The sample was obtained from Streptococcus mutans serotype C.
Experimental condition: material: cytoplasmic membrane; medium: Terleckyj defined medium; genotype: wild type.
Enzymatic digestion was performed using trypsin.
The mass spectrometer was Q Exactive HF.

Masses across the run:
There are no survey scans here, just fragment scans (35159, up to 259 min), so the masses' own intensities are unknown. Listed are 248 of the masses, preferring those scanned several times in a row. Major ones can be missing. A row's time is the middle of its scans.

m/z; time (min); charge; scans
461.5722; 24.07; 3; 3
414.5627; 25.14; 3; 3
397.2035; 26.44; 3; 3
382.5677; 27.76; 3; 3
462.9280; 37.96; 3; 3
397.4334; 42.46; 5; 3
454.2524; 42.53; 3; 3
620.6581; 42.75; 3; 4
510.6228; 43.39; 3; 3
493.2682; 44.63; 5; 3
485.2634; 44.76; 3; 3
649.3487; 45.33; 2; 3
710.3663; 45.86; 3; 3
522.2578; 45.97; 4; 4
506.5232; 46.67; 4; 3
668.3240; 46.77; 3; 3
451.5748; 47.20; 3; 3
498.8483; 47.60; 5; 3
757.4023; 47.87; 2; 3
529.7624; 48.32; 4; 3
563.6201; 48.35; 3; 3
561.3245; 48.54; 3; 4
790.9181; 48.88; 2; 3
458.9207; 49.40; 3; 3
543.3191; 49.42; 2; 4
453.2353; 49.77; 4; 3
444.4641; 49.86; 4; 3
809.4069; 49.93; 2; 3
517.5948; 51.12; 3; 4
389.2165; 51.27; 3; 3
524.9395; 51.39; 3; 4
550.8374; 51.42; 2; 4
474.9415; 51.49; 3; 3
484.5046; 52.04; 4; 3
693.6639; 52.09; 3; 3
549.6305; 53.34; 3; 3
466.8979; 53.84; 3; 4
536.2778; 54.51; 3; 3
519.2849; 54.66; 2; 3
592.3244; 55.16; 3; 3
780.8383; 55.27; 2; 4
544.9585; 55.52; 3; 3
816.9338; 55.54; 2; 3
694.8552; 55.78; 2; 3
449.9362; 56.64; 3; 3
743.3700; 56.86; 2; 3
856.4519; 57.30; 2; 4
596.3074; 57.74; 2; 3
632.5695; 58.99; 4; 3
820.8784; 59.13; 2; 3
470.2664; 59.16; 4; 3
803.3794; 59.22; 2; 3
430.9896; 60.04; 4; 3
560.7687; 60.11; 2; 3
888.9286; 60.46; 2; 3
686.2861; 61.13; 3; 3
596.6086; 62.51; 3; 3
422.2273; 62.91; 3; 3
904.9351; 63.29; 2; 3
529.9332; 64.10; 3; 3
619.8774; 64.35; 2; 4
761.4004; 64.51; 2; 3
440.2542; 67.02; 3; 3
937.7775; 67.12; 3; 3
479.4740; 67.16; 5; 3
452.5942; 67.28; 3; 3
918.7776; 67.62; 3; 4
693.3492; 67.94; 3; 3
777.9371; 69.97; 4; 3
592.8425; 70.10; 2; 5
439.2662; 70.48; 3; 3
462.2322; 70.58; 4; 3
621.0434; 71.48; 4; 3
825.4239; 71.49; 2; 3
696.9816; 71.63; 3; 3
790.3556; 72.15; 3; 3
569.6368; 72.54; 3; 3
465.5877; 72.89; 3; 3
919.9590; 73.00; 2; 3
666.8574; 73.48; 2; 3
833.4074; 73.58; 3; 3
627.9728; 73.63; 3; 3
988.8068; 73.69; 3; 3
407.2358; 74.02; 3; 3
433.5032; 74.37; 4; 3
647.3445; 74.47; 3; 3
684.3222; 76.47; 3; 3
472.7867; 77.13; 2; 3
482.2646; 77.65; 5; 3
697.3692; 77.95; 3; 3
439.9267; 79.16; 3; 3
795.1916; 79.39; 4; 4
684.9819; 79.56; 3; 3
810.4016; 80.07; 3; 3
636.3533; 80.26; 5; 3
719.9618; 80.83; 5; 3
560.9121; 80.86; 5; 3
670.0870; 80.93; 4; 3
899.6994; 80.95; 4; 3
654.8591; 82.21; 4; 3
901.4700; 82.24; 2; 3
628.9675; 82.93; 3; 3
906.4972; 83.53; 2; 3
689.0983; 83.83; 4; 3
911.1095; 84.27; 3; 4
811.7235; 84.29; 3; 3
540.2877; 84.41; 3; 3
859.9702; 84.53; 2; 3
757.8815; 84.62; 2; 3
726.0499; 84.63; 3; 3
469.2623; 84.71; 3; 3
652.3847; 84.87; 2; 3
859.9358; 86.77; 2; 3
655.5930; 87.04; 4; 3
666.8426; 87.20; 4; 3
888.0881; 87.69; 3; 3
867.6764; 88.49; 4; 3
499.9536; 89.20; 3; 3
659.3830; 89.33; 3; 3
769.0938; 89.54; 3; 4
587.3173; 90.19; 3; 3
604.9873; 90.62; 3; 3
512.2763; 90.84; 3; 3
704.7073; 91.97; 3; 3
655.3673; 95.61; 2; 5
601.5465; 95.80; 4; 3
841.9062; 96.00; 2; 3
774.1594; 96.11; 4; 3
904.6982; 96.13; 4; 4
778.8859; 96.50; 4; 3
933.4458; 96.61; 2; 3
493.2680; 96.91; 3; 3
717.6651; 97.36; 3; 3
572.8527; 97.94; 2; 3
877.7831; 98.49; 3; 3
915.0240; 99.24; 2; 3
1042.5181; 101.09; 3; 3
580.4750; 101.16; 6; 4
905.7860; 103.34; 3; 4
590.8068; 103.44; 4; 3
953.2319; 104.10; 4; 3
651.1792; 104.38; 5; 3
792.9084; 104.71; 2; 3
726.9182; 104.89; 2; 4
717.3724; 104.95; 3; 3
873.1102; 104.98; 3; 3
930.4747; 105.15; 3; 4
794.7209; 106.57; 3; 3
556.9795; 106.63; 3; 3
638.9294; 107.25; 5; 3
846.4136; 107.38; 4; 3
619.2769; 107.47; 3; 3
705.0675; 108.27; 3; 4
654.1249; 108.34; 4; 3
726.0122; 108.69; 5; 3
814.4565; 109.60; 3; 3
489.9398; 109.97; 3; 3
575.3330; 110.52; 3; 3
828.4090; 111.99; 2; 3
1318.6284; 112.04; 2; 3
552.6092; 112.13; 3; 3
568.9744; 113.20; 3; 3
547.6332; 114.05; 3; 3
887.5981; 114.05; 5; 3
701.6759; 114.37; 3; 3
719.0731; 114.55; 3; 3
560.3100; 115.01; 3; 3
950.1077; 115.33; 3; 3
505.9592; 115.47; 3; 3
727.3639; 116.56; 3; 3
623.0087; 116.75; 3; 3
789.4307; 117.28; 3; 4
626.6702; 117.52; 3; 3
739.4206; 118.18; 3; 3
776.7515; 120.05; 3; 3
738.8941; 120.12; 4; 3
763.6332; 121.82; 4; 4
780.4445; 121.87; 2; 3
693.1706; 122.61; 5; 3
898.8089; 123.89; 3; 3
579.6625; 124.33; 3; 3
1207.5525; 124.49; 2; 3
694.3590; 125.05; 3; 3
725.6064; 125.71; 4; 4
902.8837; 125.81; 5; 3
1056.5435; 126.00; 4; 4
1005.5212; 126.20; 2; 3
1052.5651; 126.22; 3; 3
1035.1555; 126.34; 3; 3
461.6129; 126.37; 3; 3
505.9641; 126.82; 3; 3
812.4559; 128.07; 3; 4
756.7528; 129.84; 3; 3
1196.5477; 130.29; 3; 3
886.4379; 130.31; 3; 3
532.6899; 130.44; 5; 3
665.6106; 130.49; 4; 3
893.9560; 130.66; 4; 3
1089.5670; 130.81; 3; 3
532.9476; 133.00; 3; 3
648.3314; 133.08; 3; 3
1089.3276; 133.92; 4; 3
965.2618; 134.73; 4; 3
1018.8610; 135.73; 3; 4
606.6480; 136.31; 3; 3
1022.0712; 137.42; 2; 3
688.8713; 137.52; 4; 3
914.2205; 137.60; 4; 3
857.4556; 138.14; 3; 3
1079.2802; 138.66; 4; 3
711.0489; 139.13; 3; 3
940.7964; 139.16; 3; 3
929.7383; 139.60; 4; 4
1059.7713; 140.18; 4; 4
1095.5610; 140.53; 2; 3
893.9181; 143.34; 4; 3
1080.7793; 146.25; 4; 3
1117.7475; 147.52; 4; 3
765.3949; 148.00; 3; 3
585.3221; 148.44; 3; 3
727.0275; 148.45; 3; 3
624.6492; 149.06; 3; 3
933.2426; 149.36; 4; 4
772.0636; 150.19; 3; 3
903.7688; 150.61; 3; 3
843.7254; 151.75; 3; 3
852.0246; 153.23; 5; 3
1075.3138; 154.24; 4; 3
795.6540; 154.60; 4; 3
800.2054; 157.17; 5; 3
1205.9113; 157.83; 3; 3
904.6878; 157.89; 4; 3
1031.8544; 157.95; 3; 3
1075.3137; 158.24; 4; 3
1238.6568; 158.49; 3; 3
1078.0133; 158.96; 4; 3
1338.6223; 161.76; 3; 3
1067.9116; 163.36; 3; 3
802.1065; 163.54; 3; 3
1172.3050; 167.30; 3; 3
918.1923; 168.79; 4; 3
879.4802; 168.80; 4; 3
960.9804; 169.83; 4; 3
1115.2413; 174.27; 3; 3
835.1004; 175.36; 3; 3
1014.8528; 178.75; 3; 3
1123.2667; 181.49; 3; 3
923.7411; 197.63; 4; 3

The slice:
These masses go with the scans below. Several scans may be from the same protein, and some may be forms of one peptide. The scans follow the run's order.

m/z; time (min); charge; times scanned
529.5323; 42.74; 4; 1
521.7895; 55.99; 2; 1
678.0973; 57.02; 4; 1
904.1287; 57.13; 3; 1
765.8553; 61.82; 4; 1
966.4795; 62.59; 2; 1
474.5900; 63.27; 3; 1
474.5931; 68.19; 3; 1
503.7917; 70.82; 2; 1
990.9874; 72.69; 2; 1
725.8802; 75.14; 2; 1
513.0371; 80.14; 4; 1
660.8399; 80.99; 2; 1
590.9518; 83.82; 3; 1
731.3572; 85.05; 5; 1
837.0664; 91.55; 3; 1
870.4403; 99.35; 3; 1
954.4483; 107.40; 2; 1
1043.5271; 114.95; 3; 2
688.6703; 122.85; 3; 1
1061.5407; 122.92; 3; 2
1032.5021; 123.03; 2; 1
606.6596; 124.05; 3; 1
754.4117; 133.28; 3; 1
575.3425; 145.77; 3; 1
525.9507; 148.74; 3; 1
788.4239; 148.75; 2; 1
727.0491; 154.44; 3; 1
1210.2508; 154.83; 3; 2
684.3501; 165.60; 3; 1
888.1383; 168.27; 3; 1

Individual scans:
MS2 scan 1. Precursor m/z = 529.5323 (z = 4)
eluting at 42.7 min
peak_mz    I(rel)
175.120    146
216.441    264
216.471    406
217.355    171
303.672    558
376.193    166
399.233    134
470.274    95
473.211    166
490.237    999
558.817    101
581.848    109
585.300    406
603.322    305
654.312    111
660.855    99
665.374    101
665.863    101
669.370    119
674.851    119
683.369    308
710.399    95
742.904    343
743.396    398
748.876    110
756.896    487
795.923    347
Proposed sequence: RIEADSNNVRPLFINNSR
Conf.: near certain, 99%
Peaks accounted for: 175.120 y1; 376.193 y3; 490.237 y4; 603.322 y5; 558.817 y9 2+; 665.374 y11 2+; 399.233 b3; 470.274 b4; 585.300 b5; 683.369 b12 2+; 756.896 b13 2+; 473.211 y4-NH3; 654.312 b6-H2O; 674.851 b12-NH3 2+

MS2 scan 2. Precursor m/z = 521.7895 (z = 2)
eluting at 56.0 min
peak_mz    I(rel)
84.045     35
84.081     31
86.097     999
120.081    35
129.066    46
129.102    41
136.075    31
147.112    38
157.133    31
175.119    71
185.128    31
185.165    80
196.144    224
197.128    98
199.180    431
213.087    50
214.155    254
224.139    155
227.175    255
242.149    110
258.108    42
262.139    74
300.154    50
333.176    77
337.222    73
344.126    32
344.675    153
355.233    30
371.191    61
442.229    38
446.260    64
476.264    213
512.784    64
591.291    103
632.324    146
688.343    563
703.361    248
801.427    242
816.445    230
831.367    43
Proposed sequence: QILPDMVAR
Conf.: near certain, 99%
Peaks accounted for: 175.119 y1; 476.264 y4; 591.291 y5; 688.343 y6; 344.675 y6 2+; 801.427 y7; 242.149 b2; 355.233 b3; 224.139 b2-H2O; 337.222 b3-H2O; 214.155 a2; 512.784 precursor-H2O 2+; 213.087 PD internal; 344.126 PDM internal; 84.045 Q-NH3 immonium; 86.097 L/I immonium
Apparently also in the isolation window: LLIAGELADK, charge 2, m/z 521.81; its peaks: 147.112 y1; 227.175 b2; 262.139 y2; 333.176 y3; 446.260 y4; 632.324 y6; 703.361 y7; 816.445 y8

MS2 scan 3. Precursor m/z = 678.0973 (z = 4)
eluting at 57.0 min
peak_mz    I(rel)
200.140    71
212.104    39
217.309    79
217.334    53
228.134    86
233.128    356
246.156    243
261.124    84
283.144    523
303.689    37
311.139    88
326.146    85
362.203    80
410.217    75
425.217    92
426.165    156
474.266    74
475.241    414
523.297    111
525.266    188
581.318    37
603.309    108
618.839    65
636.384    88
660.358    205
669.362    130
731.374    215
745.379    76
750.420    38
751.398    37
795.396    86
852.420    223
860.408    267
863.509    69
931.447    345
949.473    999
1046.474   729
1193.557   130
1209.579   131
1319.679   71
Proposed sequence: KSGHIINIGSTAGTYPYPGGNVYGASK
Conf.: near certain, 99%
Peaks accounted for: 362.203 y4; 525.266 y5; 795.396 y8; 852.420 y9; 949.473 y10; 475.241 y10 2+; 1209.579 y12; 410.217 b4; 523.297 b5; 636.384 b6; 750.420 b7; 863.509 b8; 618.839 b13 2+; 669.362 b14 2+; 581.318 b12-H2O 2+; 660.358 b14-H2O 2+; 200.140 IN-CO internal; 212.104 PGG internal; 228.134 IN internal; 233.128 YP-CO internal; 261.124 YP internal; 326.146 PGGN internal; 425.217 PGGNV internal

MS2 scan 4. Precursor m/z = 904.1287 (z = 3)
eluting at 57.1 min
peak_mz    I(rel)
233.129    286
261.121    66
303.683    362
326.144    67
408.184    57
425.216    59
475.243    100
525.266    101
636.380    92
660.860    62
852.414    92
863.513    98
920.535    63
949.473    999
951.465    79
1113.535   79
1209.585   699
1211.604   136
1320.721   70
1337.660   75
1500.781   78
Proposed sequence: KSGHIINIGSTAGTYPYPGGNVYGASK via the M+1 peak
Conf.: very likely, 90%
Peaks accounted for: 525.266 y5; 852.414 y9; 949.473 y10; 475.243 y10 2+; 1209.585 y12; 636.380 b6; 863.513 b8; 920.535 b9; 1500.781 b15; 660.860 b14-NH3 2+; 233.129 YP-CO internal; 261.121 YP internal; 326.144 PGGN internal; 425.216 PGGNV internal

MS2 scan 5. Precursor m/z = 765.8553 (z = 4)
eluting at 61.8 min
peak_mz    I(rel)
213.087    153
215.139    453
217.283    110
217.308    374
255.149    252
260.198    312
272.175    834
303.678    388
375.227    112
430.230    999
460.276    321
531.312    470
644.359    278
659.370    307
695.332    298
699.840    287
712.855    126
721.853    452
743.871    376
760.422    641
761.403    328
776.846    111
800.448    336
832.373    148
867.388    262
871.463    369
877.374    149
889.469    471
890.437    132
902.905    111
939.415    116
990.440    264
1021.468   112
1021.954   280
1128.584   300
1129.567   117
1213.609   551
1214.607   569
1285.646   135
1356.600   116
Proposed sequence: EGMSFQSHTLTHPDLSASDQETQAAELK via the M+2 peak
Conf.: likely, 75%
Lower-ranked matches: EGMSFQ(+0.98)SHTLTHPDLSASDQETQAAELK via the M+1 peak - long shot, 10%; EGMSFQSHTLTHPDLSASDQ(+0.98)ETQAAELK via the M+1 peak - long shot, 5%
Peaks accounted for (best match): 260.198 y2; 460.276 y4; 531.312 y5; 659.370 y6; 760.422 y7; 889.469 y8; 1356.600 b12; 1021.468 b19 2+; 871.463 y8-H2O; 832.373 b15-H2O 2+

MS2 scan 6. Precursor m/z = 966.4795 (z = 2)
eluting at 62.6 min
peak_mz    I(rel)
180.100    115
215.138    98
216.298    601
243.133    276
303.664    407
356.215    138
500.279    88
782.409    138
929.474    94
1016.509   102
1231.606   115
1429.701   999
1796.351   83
Proposed sequence: IEIM(+15.99)PTSQSFGPQPVER
Conf.: near certain, 99%
Peaks accounted for: 500.279 y4; 782.409 y7; 929.474 y8; 1016.509 y9; 1231.606 y11; 1429.701 y13; 243.133 b2; 356.215 b3; 215.138 a2

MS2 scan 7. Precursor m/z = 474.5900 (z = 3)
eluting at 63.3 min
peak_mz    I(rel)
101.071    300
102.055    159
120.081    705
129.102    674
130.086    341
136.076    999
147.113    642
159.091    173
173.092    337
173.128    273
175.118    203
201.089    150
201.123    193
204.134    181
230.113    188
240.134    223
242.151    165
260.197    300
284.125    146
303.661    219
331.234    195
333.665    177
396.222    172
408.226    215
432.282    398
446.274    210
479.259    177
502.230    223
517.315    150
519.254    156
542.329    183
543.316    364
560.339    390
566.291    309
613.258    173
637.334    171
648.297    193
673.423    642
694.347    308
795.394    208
Proposed sequence: AETVLITGASAGFGK
Conf.: very likely, 90%
Peaks accounted for: 147.113 y1; 204.134 y2; 408.226 y4; 479.259 y5; 240.134 y5 2+; 566.291 y6; 637.334 y7; 694.347 y8; 795.394 y9; 201.089 b2; 129.102 y1-H2O; 130.086 y1-NH3; 284.125 b3-H2O; 173.092 a2; 230.113 TGA internal; 102.055 E immonium; 120.081 F immonium
Apparently also in the isolation window: EKFDQVLQTALK, charge 3, m/z 473.93; its peaks: 260.197 y2; 331.234 y3; 432.282 y4; 560.339 y5; 648.297 b5; 673.423 y6

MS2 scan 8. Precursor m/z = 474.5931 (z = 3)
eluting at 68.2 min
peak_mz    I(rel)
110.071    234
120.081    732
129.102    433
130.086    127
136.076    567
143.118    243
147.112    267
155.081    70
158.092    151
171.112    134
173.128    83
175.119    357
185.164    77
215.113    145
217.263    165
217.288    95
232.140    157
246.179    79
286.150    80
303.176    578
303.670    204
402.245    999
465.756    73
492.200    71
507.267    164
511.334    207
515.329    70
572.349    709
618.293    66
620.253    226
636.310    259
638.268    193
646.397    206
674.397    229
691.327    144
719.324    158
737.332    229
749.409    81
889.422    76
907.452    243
Proposed sequence: EGWHAGVLGIVAGR
Conf.: near certain, 99%
Peaks accounted for: 175.119 y1; 232.140 y2; 303.176 y3; 402.245 y4; 515.329 y5; 572.349 y6; 638.268 b6; 737.332 b7; 158.092 y1-NH3; 215.113 y2-NH3; 286.150 y3-NH3; 492.200 b4-H2O; 620.253 b6-H2O; 719.324 b7-H2O; 889.422 b9-H2O; 143.118 LG-CO internal; 171.112 LG internal; 110.071 H immonium
Apparently also in the isolation window: IRLQYLEAFNR, charge 3, m/z 474.93; its peaks: 507.267 y4; 511.334 b4; 636.310 y5; 674.397 b5

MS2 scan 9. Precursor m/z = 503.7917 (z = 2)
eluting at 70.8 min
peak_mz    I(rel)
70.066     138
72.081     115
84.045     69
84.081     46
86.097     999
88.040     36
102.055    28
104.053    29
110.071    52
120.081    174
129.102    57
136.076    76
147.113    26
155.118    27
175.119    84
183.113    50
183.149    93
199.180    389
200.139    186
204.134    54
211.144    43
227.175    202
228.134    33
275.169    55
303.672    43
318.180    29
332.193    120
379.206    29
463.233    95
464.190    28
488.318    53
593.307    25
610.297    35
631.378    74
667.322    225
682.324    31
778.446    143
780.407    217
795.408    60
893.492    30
Proposed sequence: ILIGFMGAGK
Conf.: near certain, 99%
Peaks accounted for: 147.113 y1; 204.134 y2; 275.169 y3; 332.193 y4; 463.233 y5; 610.297 y6; 667.322 y7; 780.407 y8; 893.492 y9; 227.175 b2; 129.102 y1-H2O; 199.180 a2; 318.180 IGF internal; 84.081 K-NH3 immonium; 86.097 L/I immonium; 104.053 M immonium; 120.081 F immonium

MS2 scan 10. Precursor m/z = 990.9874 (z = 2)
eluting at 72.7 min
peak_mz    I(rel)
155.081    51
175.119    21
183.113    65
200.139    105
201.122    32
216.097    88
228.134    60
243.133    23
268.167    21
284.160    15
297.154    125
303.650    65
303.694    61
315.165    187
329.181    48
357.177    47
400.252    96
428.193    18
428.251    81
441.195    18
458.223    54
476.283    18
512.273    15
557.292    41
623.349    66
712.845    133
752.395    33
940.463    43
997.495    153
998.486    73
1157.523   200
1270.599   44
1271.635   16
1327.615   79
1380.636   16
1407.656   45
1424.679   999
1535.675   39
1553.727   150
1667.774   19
Proposed sequence: VTNIEPGLC(+57.02)GSTEFSTIR
Conf.: near certain, 99%
Peaks accounted for: 175.119 y1; 476.283 y4; 623.349 y5; 752.395 y6; 940.463 y8; 997.495 y9; 1157.523 y10; 1270.599 y11; 1327.615 y12; 1424.679 y13; 712.845 y13 2+; 1553.727 y14; 201.122 b2; 315.165 b3; 428.251 b4; 557.292 b5; 1407.656 y13-NH3; 183.113 b2-H2O; 297.154 b3-H2O; 400.252 a4; 155.081 PG internal; 200.139 NI-CO internal; 216.097 TN internal; 228.134 NI internal; 243.133 IE internal; 268.167 PGL internal; 329.181 TNI internal; 357.177 NIE internal; 428.193 PGLC(+57.02) internal; 458.223 TNIE internal

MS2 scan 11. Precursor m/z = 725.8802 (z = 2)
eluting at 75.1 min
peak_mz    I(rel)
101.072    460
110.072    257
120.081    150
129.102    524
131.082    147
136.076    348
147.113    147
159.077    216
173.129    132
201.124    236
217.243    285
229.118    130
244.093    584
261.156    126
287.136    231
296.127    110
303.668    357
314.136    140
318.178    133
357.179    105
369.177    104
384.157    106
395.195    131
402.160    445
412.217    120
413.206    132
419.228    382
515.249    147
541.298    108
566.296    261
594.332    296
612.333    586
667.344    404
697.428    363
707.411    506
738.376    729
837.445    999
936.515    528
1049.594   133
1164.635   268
Proposed sequence: SAQDLVVATFTGNK
Conf.: near certain, 99%
Peaks accounted for: 147.113 y1; 261.156 y2; 318.178 y3; 419.228 y4; 566.296 y5; 667.344 y6; 738.376 y7; 837.445 y8; 936.515 y9; 1049.594 y10; 1164.635 y11; 159.077 b2; 287.136 b3; 402.160 b4; 515.249 b5; 129.102 y1-H2O; 384.157 b4-H2O; 131.082 a2; 201.124 DL-CO internal; 229.118 DL internal; 244.093 QD internal; 357.179 QDL internal; 101.072 Q immonium; 120.081 F immonium

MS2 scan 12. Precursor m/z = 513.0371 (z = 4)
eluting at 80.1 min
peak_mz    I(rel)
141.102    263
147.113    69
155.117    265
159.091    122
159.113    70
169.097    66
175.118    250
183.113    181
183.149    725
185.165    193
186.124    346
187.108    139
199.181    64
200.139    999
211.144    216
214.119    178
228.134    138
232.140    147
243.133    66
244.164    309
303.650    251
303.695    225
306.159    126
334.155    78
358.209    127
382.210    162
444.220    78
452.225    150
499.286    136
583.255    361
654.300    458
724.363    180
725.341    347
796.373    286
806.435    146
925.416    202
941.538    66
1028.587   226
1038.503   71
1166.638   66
Proposed sequence: NIPIWFIHSAADKVVNPK
Conf.: very likely, 90%
Peaks accounted for: 147.113 y1; 244.164 y2; 358.209 y3; 941.538 y9; 806.435 y14 2+; 228.134 b2; 200.139 a2; 159.091 W immonium
Apparently also in the isolation window: NVSVVIEAAAMNYR, charge 3, m/z 512.93; its peaks: 175.118 y1; 214.119 b2; 452.225 y3; 499.286 b5; 654.300 y5; 725.341 y6; 796.373 y7; 925.416 y8; 1038.503 y9

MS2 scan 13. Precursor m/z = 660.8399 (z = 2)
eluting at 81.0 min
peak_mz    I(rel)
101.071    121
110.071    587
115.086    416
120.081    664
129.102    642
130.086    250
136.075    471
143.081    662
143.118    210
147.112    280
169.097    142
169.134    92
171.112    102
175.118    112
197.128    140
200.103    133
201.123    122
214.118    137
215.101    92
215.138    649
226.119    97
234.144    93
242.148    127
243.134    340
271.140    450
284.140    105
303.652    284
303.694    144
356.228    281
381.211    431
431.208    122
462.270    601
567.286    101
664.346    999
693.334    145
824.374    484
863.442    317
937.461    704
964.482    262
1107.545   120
Proposed sequence: AAAGIIC(+57.02)PWFSK
Conf.: near certain, 99%
Peaks accounted for: 147.112 y1; 234.144 y2; 381.211 y3; 567.286 y4; 664.346 y5; 824.374 y6; 937.461 y7; 143.081 b2; 214.118 b3; 271.140 b4; 129.102 y1-H2O; 130.086 y1-NH3; 115.086 a2; 143.118 GI-CO internal; 171.112 GI internal; 200.103 AAG internal; 242.148 AGI internal; 284.140 PW internal; 431.208 PWF internal; 120.081 F immonium

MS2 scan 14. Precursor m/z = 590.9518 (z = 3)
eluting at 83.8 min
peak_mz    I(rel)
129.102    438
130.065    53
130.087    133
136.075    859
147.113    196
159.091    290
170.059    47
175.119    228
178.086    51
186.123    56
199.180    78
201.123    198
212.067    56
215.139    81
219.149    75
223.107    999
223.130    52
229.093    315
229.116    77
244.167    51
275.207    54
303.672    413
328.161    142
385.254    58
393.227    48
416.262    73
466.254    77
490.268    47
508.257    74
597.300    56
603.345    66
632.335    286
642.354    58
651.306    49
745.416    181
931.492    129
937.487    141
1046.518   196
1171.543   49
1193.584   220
Proposed sequence: SYNNVFDWLNDQKK
Conf.: near certain, 99%
Peaks accounted for: 147.113 y1; 275.207 y2; 632.335 y5; 745.416 y6; 931.492 y7; 466.254 y7 2+; 1046.518 y8; 1193.584 y9; 597.300 y9 2+; 129.102 y1-H2O; 130.087 y1-NH3; 385.254 y3-H2O; 223.107 a2; 229.093 NN internal; 328.161 NNV internal; 136.075 Y immonium; 159.091 W immonium

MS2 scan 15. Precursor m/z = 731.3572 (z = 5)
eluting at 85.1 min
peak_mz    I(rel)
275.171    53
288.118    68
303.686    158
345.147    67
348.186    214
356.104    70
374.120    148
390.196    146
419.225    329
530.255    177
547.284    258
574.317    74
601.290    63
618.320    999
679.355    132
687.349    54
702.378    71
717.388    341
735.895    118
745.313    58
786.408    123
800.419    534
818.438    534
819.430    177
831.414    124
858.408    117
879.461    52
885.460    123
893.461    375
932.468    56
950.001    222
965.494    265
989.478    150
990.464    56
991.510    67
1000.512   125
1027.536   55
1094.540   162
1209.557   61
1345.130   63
Proposed sequence: not identified

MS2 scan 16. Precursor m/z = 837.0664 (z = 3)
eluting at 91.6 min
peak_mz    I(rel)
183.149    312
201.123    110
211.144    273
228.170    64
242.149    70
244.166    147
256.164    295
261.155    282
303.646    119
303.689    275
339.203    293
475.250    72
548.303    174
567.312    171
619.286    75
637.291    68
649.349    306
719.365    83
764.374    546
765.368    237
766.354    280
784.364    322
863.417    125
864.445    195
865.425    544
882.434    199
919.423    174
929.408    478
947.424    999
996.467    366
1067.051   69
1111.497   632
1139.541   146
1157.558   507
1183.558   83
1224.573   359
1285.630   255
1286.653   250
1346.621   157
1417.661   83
Proposed sequence: EALGEHFYPLQLDMTDTSSINK
Conf.: near certain, 99%
Peaks accounted for: 261.155 y2; 548.303 y5; 649.349 y6; 764.374 y7; 865.425 y8; 996.467 y9; 1111.497 y10; 1224.573 y11; 863.417 y15 2+; 637.291 b6; 784.364 b7; 947.424 b8; 1157.558 b10; 1285.630 b11; 619.286 b6-H2O; 766.354 b7-H2O; 929.408 b8-H2O; 1139.541 b10-H2O; 919.423 a8; 183.149 PL-CO internal; 201.123 SI internal; 211.144 PL internal; 242.149 LQ internal; 339.203 PLQ internal; 567.312 PLQLD internal

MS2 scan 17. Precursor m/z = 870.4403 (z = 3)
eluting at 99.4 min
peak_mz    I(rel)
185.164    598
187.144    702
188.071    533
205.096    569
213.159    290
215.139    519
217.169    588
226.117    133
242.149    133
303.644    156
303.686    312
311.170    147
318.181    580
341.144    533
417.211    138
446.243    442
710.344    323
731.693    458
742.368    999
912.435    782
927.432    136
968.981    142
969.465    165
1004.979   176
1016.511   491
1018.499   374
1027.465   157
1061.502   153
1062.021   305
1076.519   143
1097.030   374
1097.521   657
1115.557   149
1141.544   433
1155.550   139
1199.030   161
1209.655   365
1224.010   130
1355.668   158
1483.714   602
Proposed sequence: RAEQLYEGAHSIQPQDIANAVLW
Conf.: very likely, 90%
Peaks accounted for: 205.096 y1; 318.181 y2; 1018.499 b9; 1155.550 b10; 1355.668 b12; 1483.714 b13; 742.368 b13 2+; 912.435 b16 2+; 968.981 b17 2+; 1061.502 b19 2+; 1097.030 b20 2+; 341.144 PQD internal

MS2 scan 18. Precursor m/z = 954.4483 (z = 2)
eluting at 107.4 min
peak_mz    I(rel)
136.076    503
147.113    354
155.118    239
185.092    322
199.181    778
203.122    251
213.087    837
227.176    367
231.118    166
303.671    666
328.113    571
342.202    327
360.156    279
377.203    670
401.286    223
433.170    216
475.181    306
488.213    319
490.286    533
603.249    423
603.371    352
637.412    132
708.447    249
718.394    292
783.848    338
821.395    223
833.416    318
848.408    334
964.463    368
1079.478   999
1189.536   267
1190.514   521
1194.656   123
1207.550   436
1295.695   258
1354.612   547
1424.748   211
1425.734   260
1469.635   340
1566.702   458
Proposed sequence: LLDPDFQDMDDIITEK
Conf.: near certain, 99%
Peaks accounted for: 147.113 y1; 377.203 y3; 490.286 y4; 603.371 y5; 718.394 y6; 833.416 y7; 964.463 y8; 1079.478 y9; 1207.550 y10; 1354.612 y11; 1469.635 y12; 1566.702 y13; 783.848 y13 2+; 227.176 b2; 342.202 b3; 1190.514 b10; 1189.536 y10-H2O; 199.181 a2; 185.092 DP-CO internal; 213.087 DP internal; 328.113 DPD internal; 360.156 PDF internal; 475.181 DPDF internal; 488.213 PDFQ internal

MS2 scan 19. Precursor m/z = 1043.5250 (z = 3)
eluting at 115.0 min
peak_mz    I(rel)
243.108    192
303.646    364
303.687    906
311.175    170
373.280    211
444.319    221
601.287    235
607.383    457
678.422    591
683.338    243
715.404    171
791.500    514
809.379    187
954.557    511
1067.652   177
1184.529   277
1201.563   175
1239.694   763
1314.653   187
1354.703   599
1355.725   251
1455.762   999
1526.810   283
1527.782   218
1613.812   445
Proposed sequence: QNIKTDGSIEDLSNSATDGDLYIAYALIK
Conf.: near certain, 99%
Peaks accounted for: 373.280 y3; 444.319 y4; 607.383 y5; 678.422 y6; 791.500 y7; 954.557 y8; 1067.652 y9; 1239.694 y11; 1354.703 y12; 1455.762 y13; 1526.810 y14; 1613.812 y15; 243.108 b2; 1201.563 b11; 601.287 b11 2+; 1314.653 b12; 683.338 b6-NH3; 1184.529 b11-NH3

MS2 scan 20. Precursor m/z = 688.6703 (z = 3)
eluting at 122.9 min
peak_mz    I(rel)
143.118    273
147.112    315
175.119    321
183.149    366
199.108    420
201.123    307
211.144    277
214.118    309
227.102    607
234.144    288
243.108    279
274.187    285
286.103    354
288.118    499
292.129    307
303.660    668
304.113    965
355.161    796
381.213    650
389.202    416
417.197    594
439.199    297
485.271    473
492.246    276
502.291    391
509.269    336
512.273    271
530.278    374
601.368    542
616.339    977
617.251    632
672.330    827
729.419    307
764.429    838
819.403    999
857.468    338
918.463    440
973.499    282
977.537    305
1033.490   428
Proposed sequence: TSDILPEQFDVFYQFSK
Conf.: near certain, 99%
Peaks accounted for: 147.112 y1; 234.144 y2; 381.213 y3; 509.269 y4; 672.330 y5; 819.403 y6; 918.463 y7; 1033.490 y8; 304.113 b3; 417.197 b4; 530.278 b5; 492.246 y4-NH3; 286.103 b3-H2O; 512.273 b5-H2O; 389.202 a4; 355.161 PEQ internal; 439.199 FYQ internal; 617.251 PEQFD internal

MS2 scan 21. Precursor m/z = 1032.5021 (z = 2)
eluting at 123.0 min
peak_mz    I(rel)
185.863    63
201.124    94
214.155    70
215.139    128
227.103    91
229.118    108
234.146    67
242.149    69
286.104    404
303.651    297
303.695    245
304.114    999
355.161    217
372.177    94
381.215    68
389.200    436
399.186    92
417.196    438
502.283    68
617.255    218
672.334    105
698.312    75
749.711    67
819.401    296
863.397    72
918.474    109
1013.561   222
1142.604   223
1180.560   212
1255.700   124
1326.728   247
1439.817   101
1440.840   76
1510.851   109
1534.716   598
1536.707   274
The same neutral mass as scan 20, at another charge and at about the same time. Recurring here: scan 20's b3, b4, y2, y3, y5, y6 and y7.
Proposed sequence: TSDILPEQFDVFYQFSK
Conf.: near certain, 99%
Peaks accounted for: 234.146 y2; 381.215 y3; 672.334 y5; 819.401 y6; 918.474 y7; 1180.560 y9; 1534.716 y12; 304.114 b3; 417.196 b4; 286.104 b3-H2O; 399.186 b4-H2O; 389.200 a4; 201.124 DI-CO internal; 227.103 PE internal; 229.118 DI internal; 355.161 PEQ internal; 617.255 PEQFD internal

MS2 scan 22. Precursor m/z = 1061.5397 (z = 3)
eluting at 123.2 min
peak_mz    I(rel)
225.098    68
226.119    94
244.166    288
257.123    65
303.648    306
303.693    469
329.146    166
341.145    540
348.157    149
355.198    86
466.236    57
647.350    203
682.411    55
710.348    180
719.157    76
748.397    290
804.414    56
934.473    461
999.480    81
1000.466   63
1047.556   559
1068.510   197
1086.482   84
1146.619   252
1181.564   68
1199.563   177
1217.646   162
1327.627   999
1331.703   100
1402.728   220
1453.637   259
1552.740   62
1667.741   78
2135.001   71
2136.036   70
Proposed sequence: AEQLYEGAHSIQPQDIANAVLWTFQQPK
Conf.: near certain, 99%
Peaks accounted for: 244.166 y2; 647.350 y5; 748.397 y6; 934.473 y7; 1047.556 y8; 1146.619 y9; 1217.646 y10; 1331.703 y11; 1402.728 y12; 329.146 b3; 1086.482 b10; 1199.563 b11; 1327.627 b12; 1552.740 b14; 1667.741 b15; 2136.036 b20; 1068.510 b20 2+; 355.198 y3-NH3; 1181.564 b11-H2O; 225.098 HS internal; 226.119 QP internal; 257.123 QQ internal; 341.145 PQD internal; 466.236 HSIQ internal

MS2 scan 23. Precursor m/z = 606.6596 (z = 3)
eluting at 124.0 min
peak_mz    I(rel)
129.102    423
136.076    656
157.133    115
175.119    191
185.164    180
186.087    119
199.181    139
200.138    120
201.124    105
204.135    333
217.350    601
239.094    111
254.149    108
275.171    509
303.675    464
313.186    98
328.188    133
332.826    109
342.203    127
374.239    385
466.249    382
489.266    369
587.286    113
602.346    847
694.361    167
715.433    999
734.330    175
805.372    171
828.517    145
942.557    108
Proposed sequence: QALYEEAANIIIDVAGK
Conf.: near certain, 99%
Peaks accounted for: 204.135 y2; 275.171 y3; 374.239 y4; 489.266 y5; 602.346 y6; 715.433 y7; 828.517 y8; 942.557 y9; 313.186 b3; 734.330 b6; 805.372 b7; 129.102 y1-H2O; 587.286 b5-H2O; 186.087 AN internal; 328.188 IDV internal; 342.203 IID internal; 136.076 Y immonium

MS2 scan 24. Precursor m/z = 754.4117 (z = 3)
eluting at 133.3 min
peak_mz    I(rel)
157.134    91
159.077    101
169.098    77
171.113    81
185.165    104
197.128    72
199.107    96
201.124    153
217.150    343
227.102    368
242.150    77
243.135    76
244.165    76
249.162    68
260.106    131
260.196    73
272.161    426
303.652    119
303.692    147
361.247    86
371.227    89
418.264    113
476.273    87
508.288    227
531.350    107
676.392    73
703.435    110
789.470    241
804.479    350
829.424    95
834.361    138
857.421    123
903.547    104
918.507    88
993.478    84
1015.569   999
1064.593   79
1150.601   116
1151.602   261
Proposed sequence: SALVIDEELYLPELSLDTLK
Conf.: near certain, 99%
Peaks accounted for: 260.196 y2; 361.247 y3; 476.273 y4; 676.392 y6; 789.470 y7; 918.507 y8; 1015.569 y9; 508.288 y9 2+; 159.077 b2; 272.161 b3; 371.227 b4; 857.421 b8; 244.165 a3; 199.107 PE-CO internal; 201.124 LS internal; 227.102 PE internal; 243.135 EL internal
Apparently also in the isolation window: VC(+57.02)ASTLSDIYSC(+57.02)VTTAIGTLK, charge 3, m/z 754.04; its peaks: 260.106 b2; 418.264 y4; 531.350 y5; 703.435 y7; 804.479 y8; 834.361 b8; 903.547 y9

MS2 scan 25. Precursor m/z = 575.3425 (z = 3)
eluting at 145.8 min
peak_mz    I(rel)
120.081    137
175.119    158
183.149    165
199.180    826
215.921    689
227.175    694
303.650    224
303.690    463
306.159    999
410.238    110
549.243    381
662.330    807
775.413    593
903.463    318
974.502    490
Proposed sequence: LLLLSPIAQIIQDMR
Conf.: near certain, 99%
Peaks accounted for: 175.119 y1; 306.159 y2; 549.243 y4; 662.330 y5; 775.413 y6; 903.463 y7; 974.502 y8; 227.175 b2; 199.180 a2; 410.238 PIAQ internal

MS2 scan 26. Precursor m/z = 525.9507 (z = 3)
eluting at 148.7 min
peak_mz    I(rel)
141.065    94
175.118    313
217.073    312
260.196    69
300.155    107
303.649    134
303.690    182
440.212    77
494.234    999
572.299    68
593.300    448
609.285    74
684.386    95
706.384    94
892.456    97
Proposed sequence: ADLTGLLADLVGFDR
Conf.: very likely, 90%
Peaks accounted for: 175.118 y1; 494.234 y4; 593.300 y5; 706.384 y6; 892.456 y8; 300.155 b3; 684.386 b7; 440.212 b5-H2O

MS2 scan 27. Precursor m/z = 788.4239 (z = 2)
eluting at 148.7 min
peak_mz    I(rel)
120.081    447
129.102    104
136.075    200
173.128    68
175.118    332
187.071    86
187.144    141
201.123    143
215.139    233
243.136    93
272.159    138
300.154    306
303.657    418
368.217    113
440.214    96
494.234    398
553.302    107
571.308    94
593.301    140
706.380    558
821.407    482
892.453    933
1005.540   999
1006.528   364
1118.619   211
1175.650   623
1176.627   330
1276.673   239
Same neutral mass as scan 26, in a different charge state and at about the same time. The peaks in common include that scan's b3, y1, y4, y5, y6 and y8.
Proposed sequence: ADLTGLLADLVGFDR
Conf.: near certain, 99%
Peaks accounted for: 175.118 y1; 494.234 y4; 593.301 y5; 706.380 y6; 821.407 y7; 892.453 y8; 1005.540 y9; 1118.619 y10; 1175.650 y11; 1276.673 y12; 187.071 b2; 300.154 b3; 571.308 b6; 440.214 b5-H2O; 553.302 b6-H2O; 272.159 a3; 187.144 LT-CO internal; 215.139 LT internal; 120.081 F immonium

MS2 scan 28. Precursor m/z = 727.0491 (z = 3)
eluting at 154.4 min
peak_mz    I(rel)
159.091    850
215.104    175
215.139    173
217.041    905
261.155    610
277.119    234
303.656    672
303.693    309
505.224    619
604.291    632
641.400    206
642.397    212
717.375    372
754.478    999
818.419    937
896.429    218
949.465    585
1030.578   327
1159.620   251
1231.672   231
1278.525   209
Proposed sequence: KTIVQAIFEEAMTLVDENK
Conf.: near certain, 99%
Peaks accounted for: 261.155 y2; 505.224 y4; 604.291 y5; 717.375 y6; 818.419 y7; 949.465 y8; 641.400 b6; 754.478 b7; 1030.578 b9; 1159.620 b10; 215.104 VD internal; 215.139 TI internal; 277.119 FE internal

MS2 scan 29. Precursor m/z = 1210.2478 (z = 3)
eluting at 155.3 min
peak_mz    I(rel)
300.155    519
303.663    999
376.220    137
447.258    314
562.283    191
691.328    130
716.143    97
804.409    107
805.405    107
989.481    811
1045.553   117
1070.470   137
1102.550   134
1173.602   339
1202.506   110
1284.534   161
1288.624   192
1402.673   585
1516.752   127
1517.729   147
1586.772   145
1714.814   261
Proposed sequence: EAVVDPDDRETLQDMTVQAINDALGQIEDATQK
Conf.: very likely, 90%
Peaks accounted for: 376.220 y3; 447.258 y4; 562.283 y5; 691.328 y6; 804.409 y7; 989.481 y9; 1173.602 y11; 1288.624 y12; 1402.673 y13; 1586.772 y15; 1714.814 y31 2+; 300.155 b3

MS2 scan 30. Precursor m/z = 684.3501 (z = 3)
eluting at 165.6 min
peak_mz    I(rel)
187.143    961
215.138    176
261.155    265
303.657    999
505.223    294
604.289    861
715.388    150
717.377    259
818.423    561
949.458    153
Compared with scan 28, this peptide measures about 128.10 Da lighter. The peaks in common include that scan's y2, y4, y5, y6, y7 and y8.
Proposed sequence: TIVQAIFEEAMTLVDENK
Conf.: very likely, 90%
Peaks accounted for: 261.155 y2; 505.223 y4; 604.289 y5; 717.377 y6; 818.423 y7; 949.458 y8; 215.138 b2; 187.143 a2

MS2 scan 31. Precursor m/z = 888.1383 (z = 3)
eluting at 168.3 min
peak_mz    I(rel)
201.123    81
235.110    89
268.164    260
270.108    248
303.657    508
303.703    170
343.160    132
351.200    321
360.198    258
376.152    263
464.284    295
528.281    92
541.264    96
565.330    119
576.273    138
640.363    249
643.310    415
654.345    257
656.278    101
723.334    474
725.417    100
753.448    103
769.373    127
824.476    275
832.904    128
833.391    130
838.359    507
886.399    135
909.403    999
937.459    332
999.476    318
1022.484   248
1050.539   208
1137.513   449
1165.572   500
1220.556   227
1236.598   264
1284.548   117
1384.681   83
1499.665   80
Proposed sequence: VGLQELIALAGVDFADINEETIGFK
Conf.: very likely, 90%
Peaks accounted for: 351.200 y3; 464.284 y4; 565.330 y5; 937.459 y8; 1050.539 y9; 1165.572 y10; 1236.598 y11; 640.363 b6; 753.448 b7; 824.476 b8; 343.160 DIN internal
Apparently also in the isolation window: VMDPGDTGLLPGILM(+15.99)DIADFTDANR, charge 3, m/z 888.43; its peaks: 360.198 y3; 576.273 y5; 723.334 y6; 838.359 y7; 909.403 y8; 999.476 b10; 1022.484 y9; 1137.513 y10; 1284.548 y11

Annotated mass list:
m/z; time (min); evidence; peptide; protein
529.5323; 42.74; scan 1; RIEADSNNVRPLFINNSR; aroK
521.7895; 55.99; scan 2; QILPDMVAR; Oxidoreductase, short-chain dehydrogenase/reductase (Q8DUA3)
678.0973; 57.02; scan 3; KSGHIINIGSTAGTYPYPGGNVYGASK; Oxidoreductase, short-chain dehydrogenase/reductase (Q8DUA3)
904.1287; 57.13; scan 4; KSGHIINIGSTAGTYPYPGGNVYGASK via the M+1 peak; Oxidoreductase, short-chain dehydrogenase/reductase (Q8DUA3)
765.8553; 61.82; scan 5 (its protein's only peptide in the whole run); EGMSFQSHTLTHPDLSASDQETQAAELK via the M+2 peak (uncertain); Polysaccharide deacetylase family protein (A0AAX1K4G2) (rests on one peptide)
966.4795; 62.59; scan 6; IEIM(+15.99)PTSQSFGPQPVER; Oxidoreductase, short-chain dehydrogenase/reductase (Q8DUA3)
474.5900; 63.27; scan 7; AETVLITGASAGFGK; Oxidoreductase, short-chain dehydrogenase/reductase (Q8DUA3)
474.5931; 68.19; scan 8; EGWHAGVLGIVAGR; recJ
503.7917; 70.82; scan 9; ILIGFMGAGK; aroK
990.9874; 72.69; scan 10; VTNIEPGLC(+57.02)GSTEFSTIR; Oxidoreductase, short-chain dehydrogenase/reductase (Q8DUA3)
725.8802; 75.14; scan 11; SAQDLVVATFTGNK; SMU_394c
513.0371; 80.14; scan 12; NIPIWFIHSAADKVVNPK; bglB
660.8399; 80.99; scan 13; AAAGIIC(+57.02)PWFSK; FAD-binding oxidoreductase (A0AAX1K337)
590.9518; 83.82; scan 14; SYNNVFDWLNDQKK; bglB
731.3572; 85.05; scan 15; unknown; -
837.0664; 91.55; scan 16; EALGEHFYPLQLDMTDTSSINK; Oxidoreductase, short-chain dehydrogenase/reductase (Q8DUA3)
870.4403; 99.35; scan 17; RAEQLYEGAHSIQPQDIANAVLW; Oxidoreductase, short-chain dehydrogenase/reductase (Q8DUA3)
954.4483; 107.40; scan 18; LLDPDFQDMDDIITEK; aroK
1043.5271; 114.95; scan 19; QNIKTDGSIEDLSNSATDGDLYIAYALIK; Glucanase (Q8CVC4)
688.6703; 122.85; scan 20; TSDILPEQFDVFYQFSK; Glucanase (Q8CVC4)
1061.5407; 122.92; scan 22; AEQLYEGAHSIQPQDIANAVLWTFQQPK; Oxidoreductase, short-chain dehydrogenase/reductase (Q8DUA3)
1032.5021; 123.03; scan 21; TSDILPEQFDVFYQFSK; Glucanase (Q8CVC4)
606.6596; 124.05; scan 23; QALYEEAANIIIDVAGK; aroK
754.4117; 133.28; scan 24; SALVIDEELYLPELSLDTLK; recJ
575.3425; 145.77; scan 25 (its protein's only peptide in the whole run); LLLLSPIAQIIQDMR; rgpCc (rests on one peptide)
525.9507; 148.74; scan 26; ADLTGLLADLVGFDR; FAD-binding oxidoreductase (A0AAX1K337)
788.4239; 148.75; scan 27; ADLTGLLADLVGFDR; FAD-binding oxidoreductase (A0AAX1K337)
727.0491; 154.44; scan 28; KTIVQAIFEEAMTLVDENK; recJ
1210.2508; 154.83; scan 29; EAVVDPDDRETLQDMTVQAINDALGQIEDATQK; SMU_394c
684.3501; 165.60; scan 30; TIVQAIFEEAMTLVDENK; recJ
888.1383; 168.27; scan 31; VGLQELIALAGVDFADINEETIGFK; recJ

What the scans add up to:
- Scans 1, 9, 18 and 23: 4 peptides of Shikimate kinase (aroK, A0AAX1K5B1). These scans cover residues 4-13, 19-34, 104-121 and 132-148 of its 158 residues.
- Scans 2, 3, 4, 6, 7, 10, 16, 17 and 22: 8 peptides of Oxidoreductase, short-chain dehydrogenase/reductase (SMU_1040c, Q8DUA3). These scans cover residues 2-16, 44-65, 118-153, 174-191, 198-226 and 233-249 of its 251 residues.
- Scans 8, 24, 28, 30 and 31: 5 peptides of Single-stranded-DNA-specific exonuclease RecJ (recJ, A0AAX1K3K9). These scans cover residues 256-280, 324-342, 350-363 and 446-465 of its 734 residues.
- Scans 11 and 29: 2 peptides of Nucleoid-associated protein SMU_394c (SMU_394c, Q8DVS3). These scans cover residues 34-47 and 56-88 of its 99 residues.
- Scans 12 and 14: 2 peptides of BglB (bglB, Q9KJ79). These scans cover residues 386-403 and 490-503 of its 503 residues.
- Scans 13, 26 and 27: 2 peptides of FAD-binding oxidoreductase (IGS65_001360, A0AAX1K337). These scans cover residues 41-52 and 127-141 of its 367 residues.
- Scans 19, 20 and 21: 2 peptides of Glucanase (SMU_1432c, Q8CVC4). These scans cover residues 40-68 and 121-137 of its 295 residues.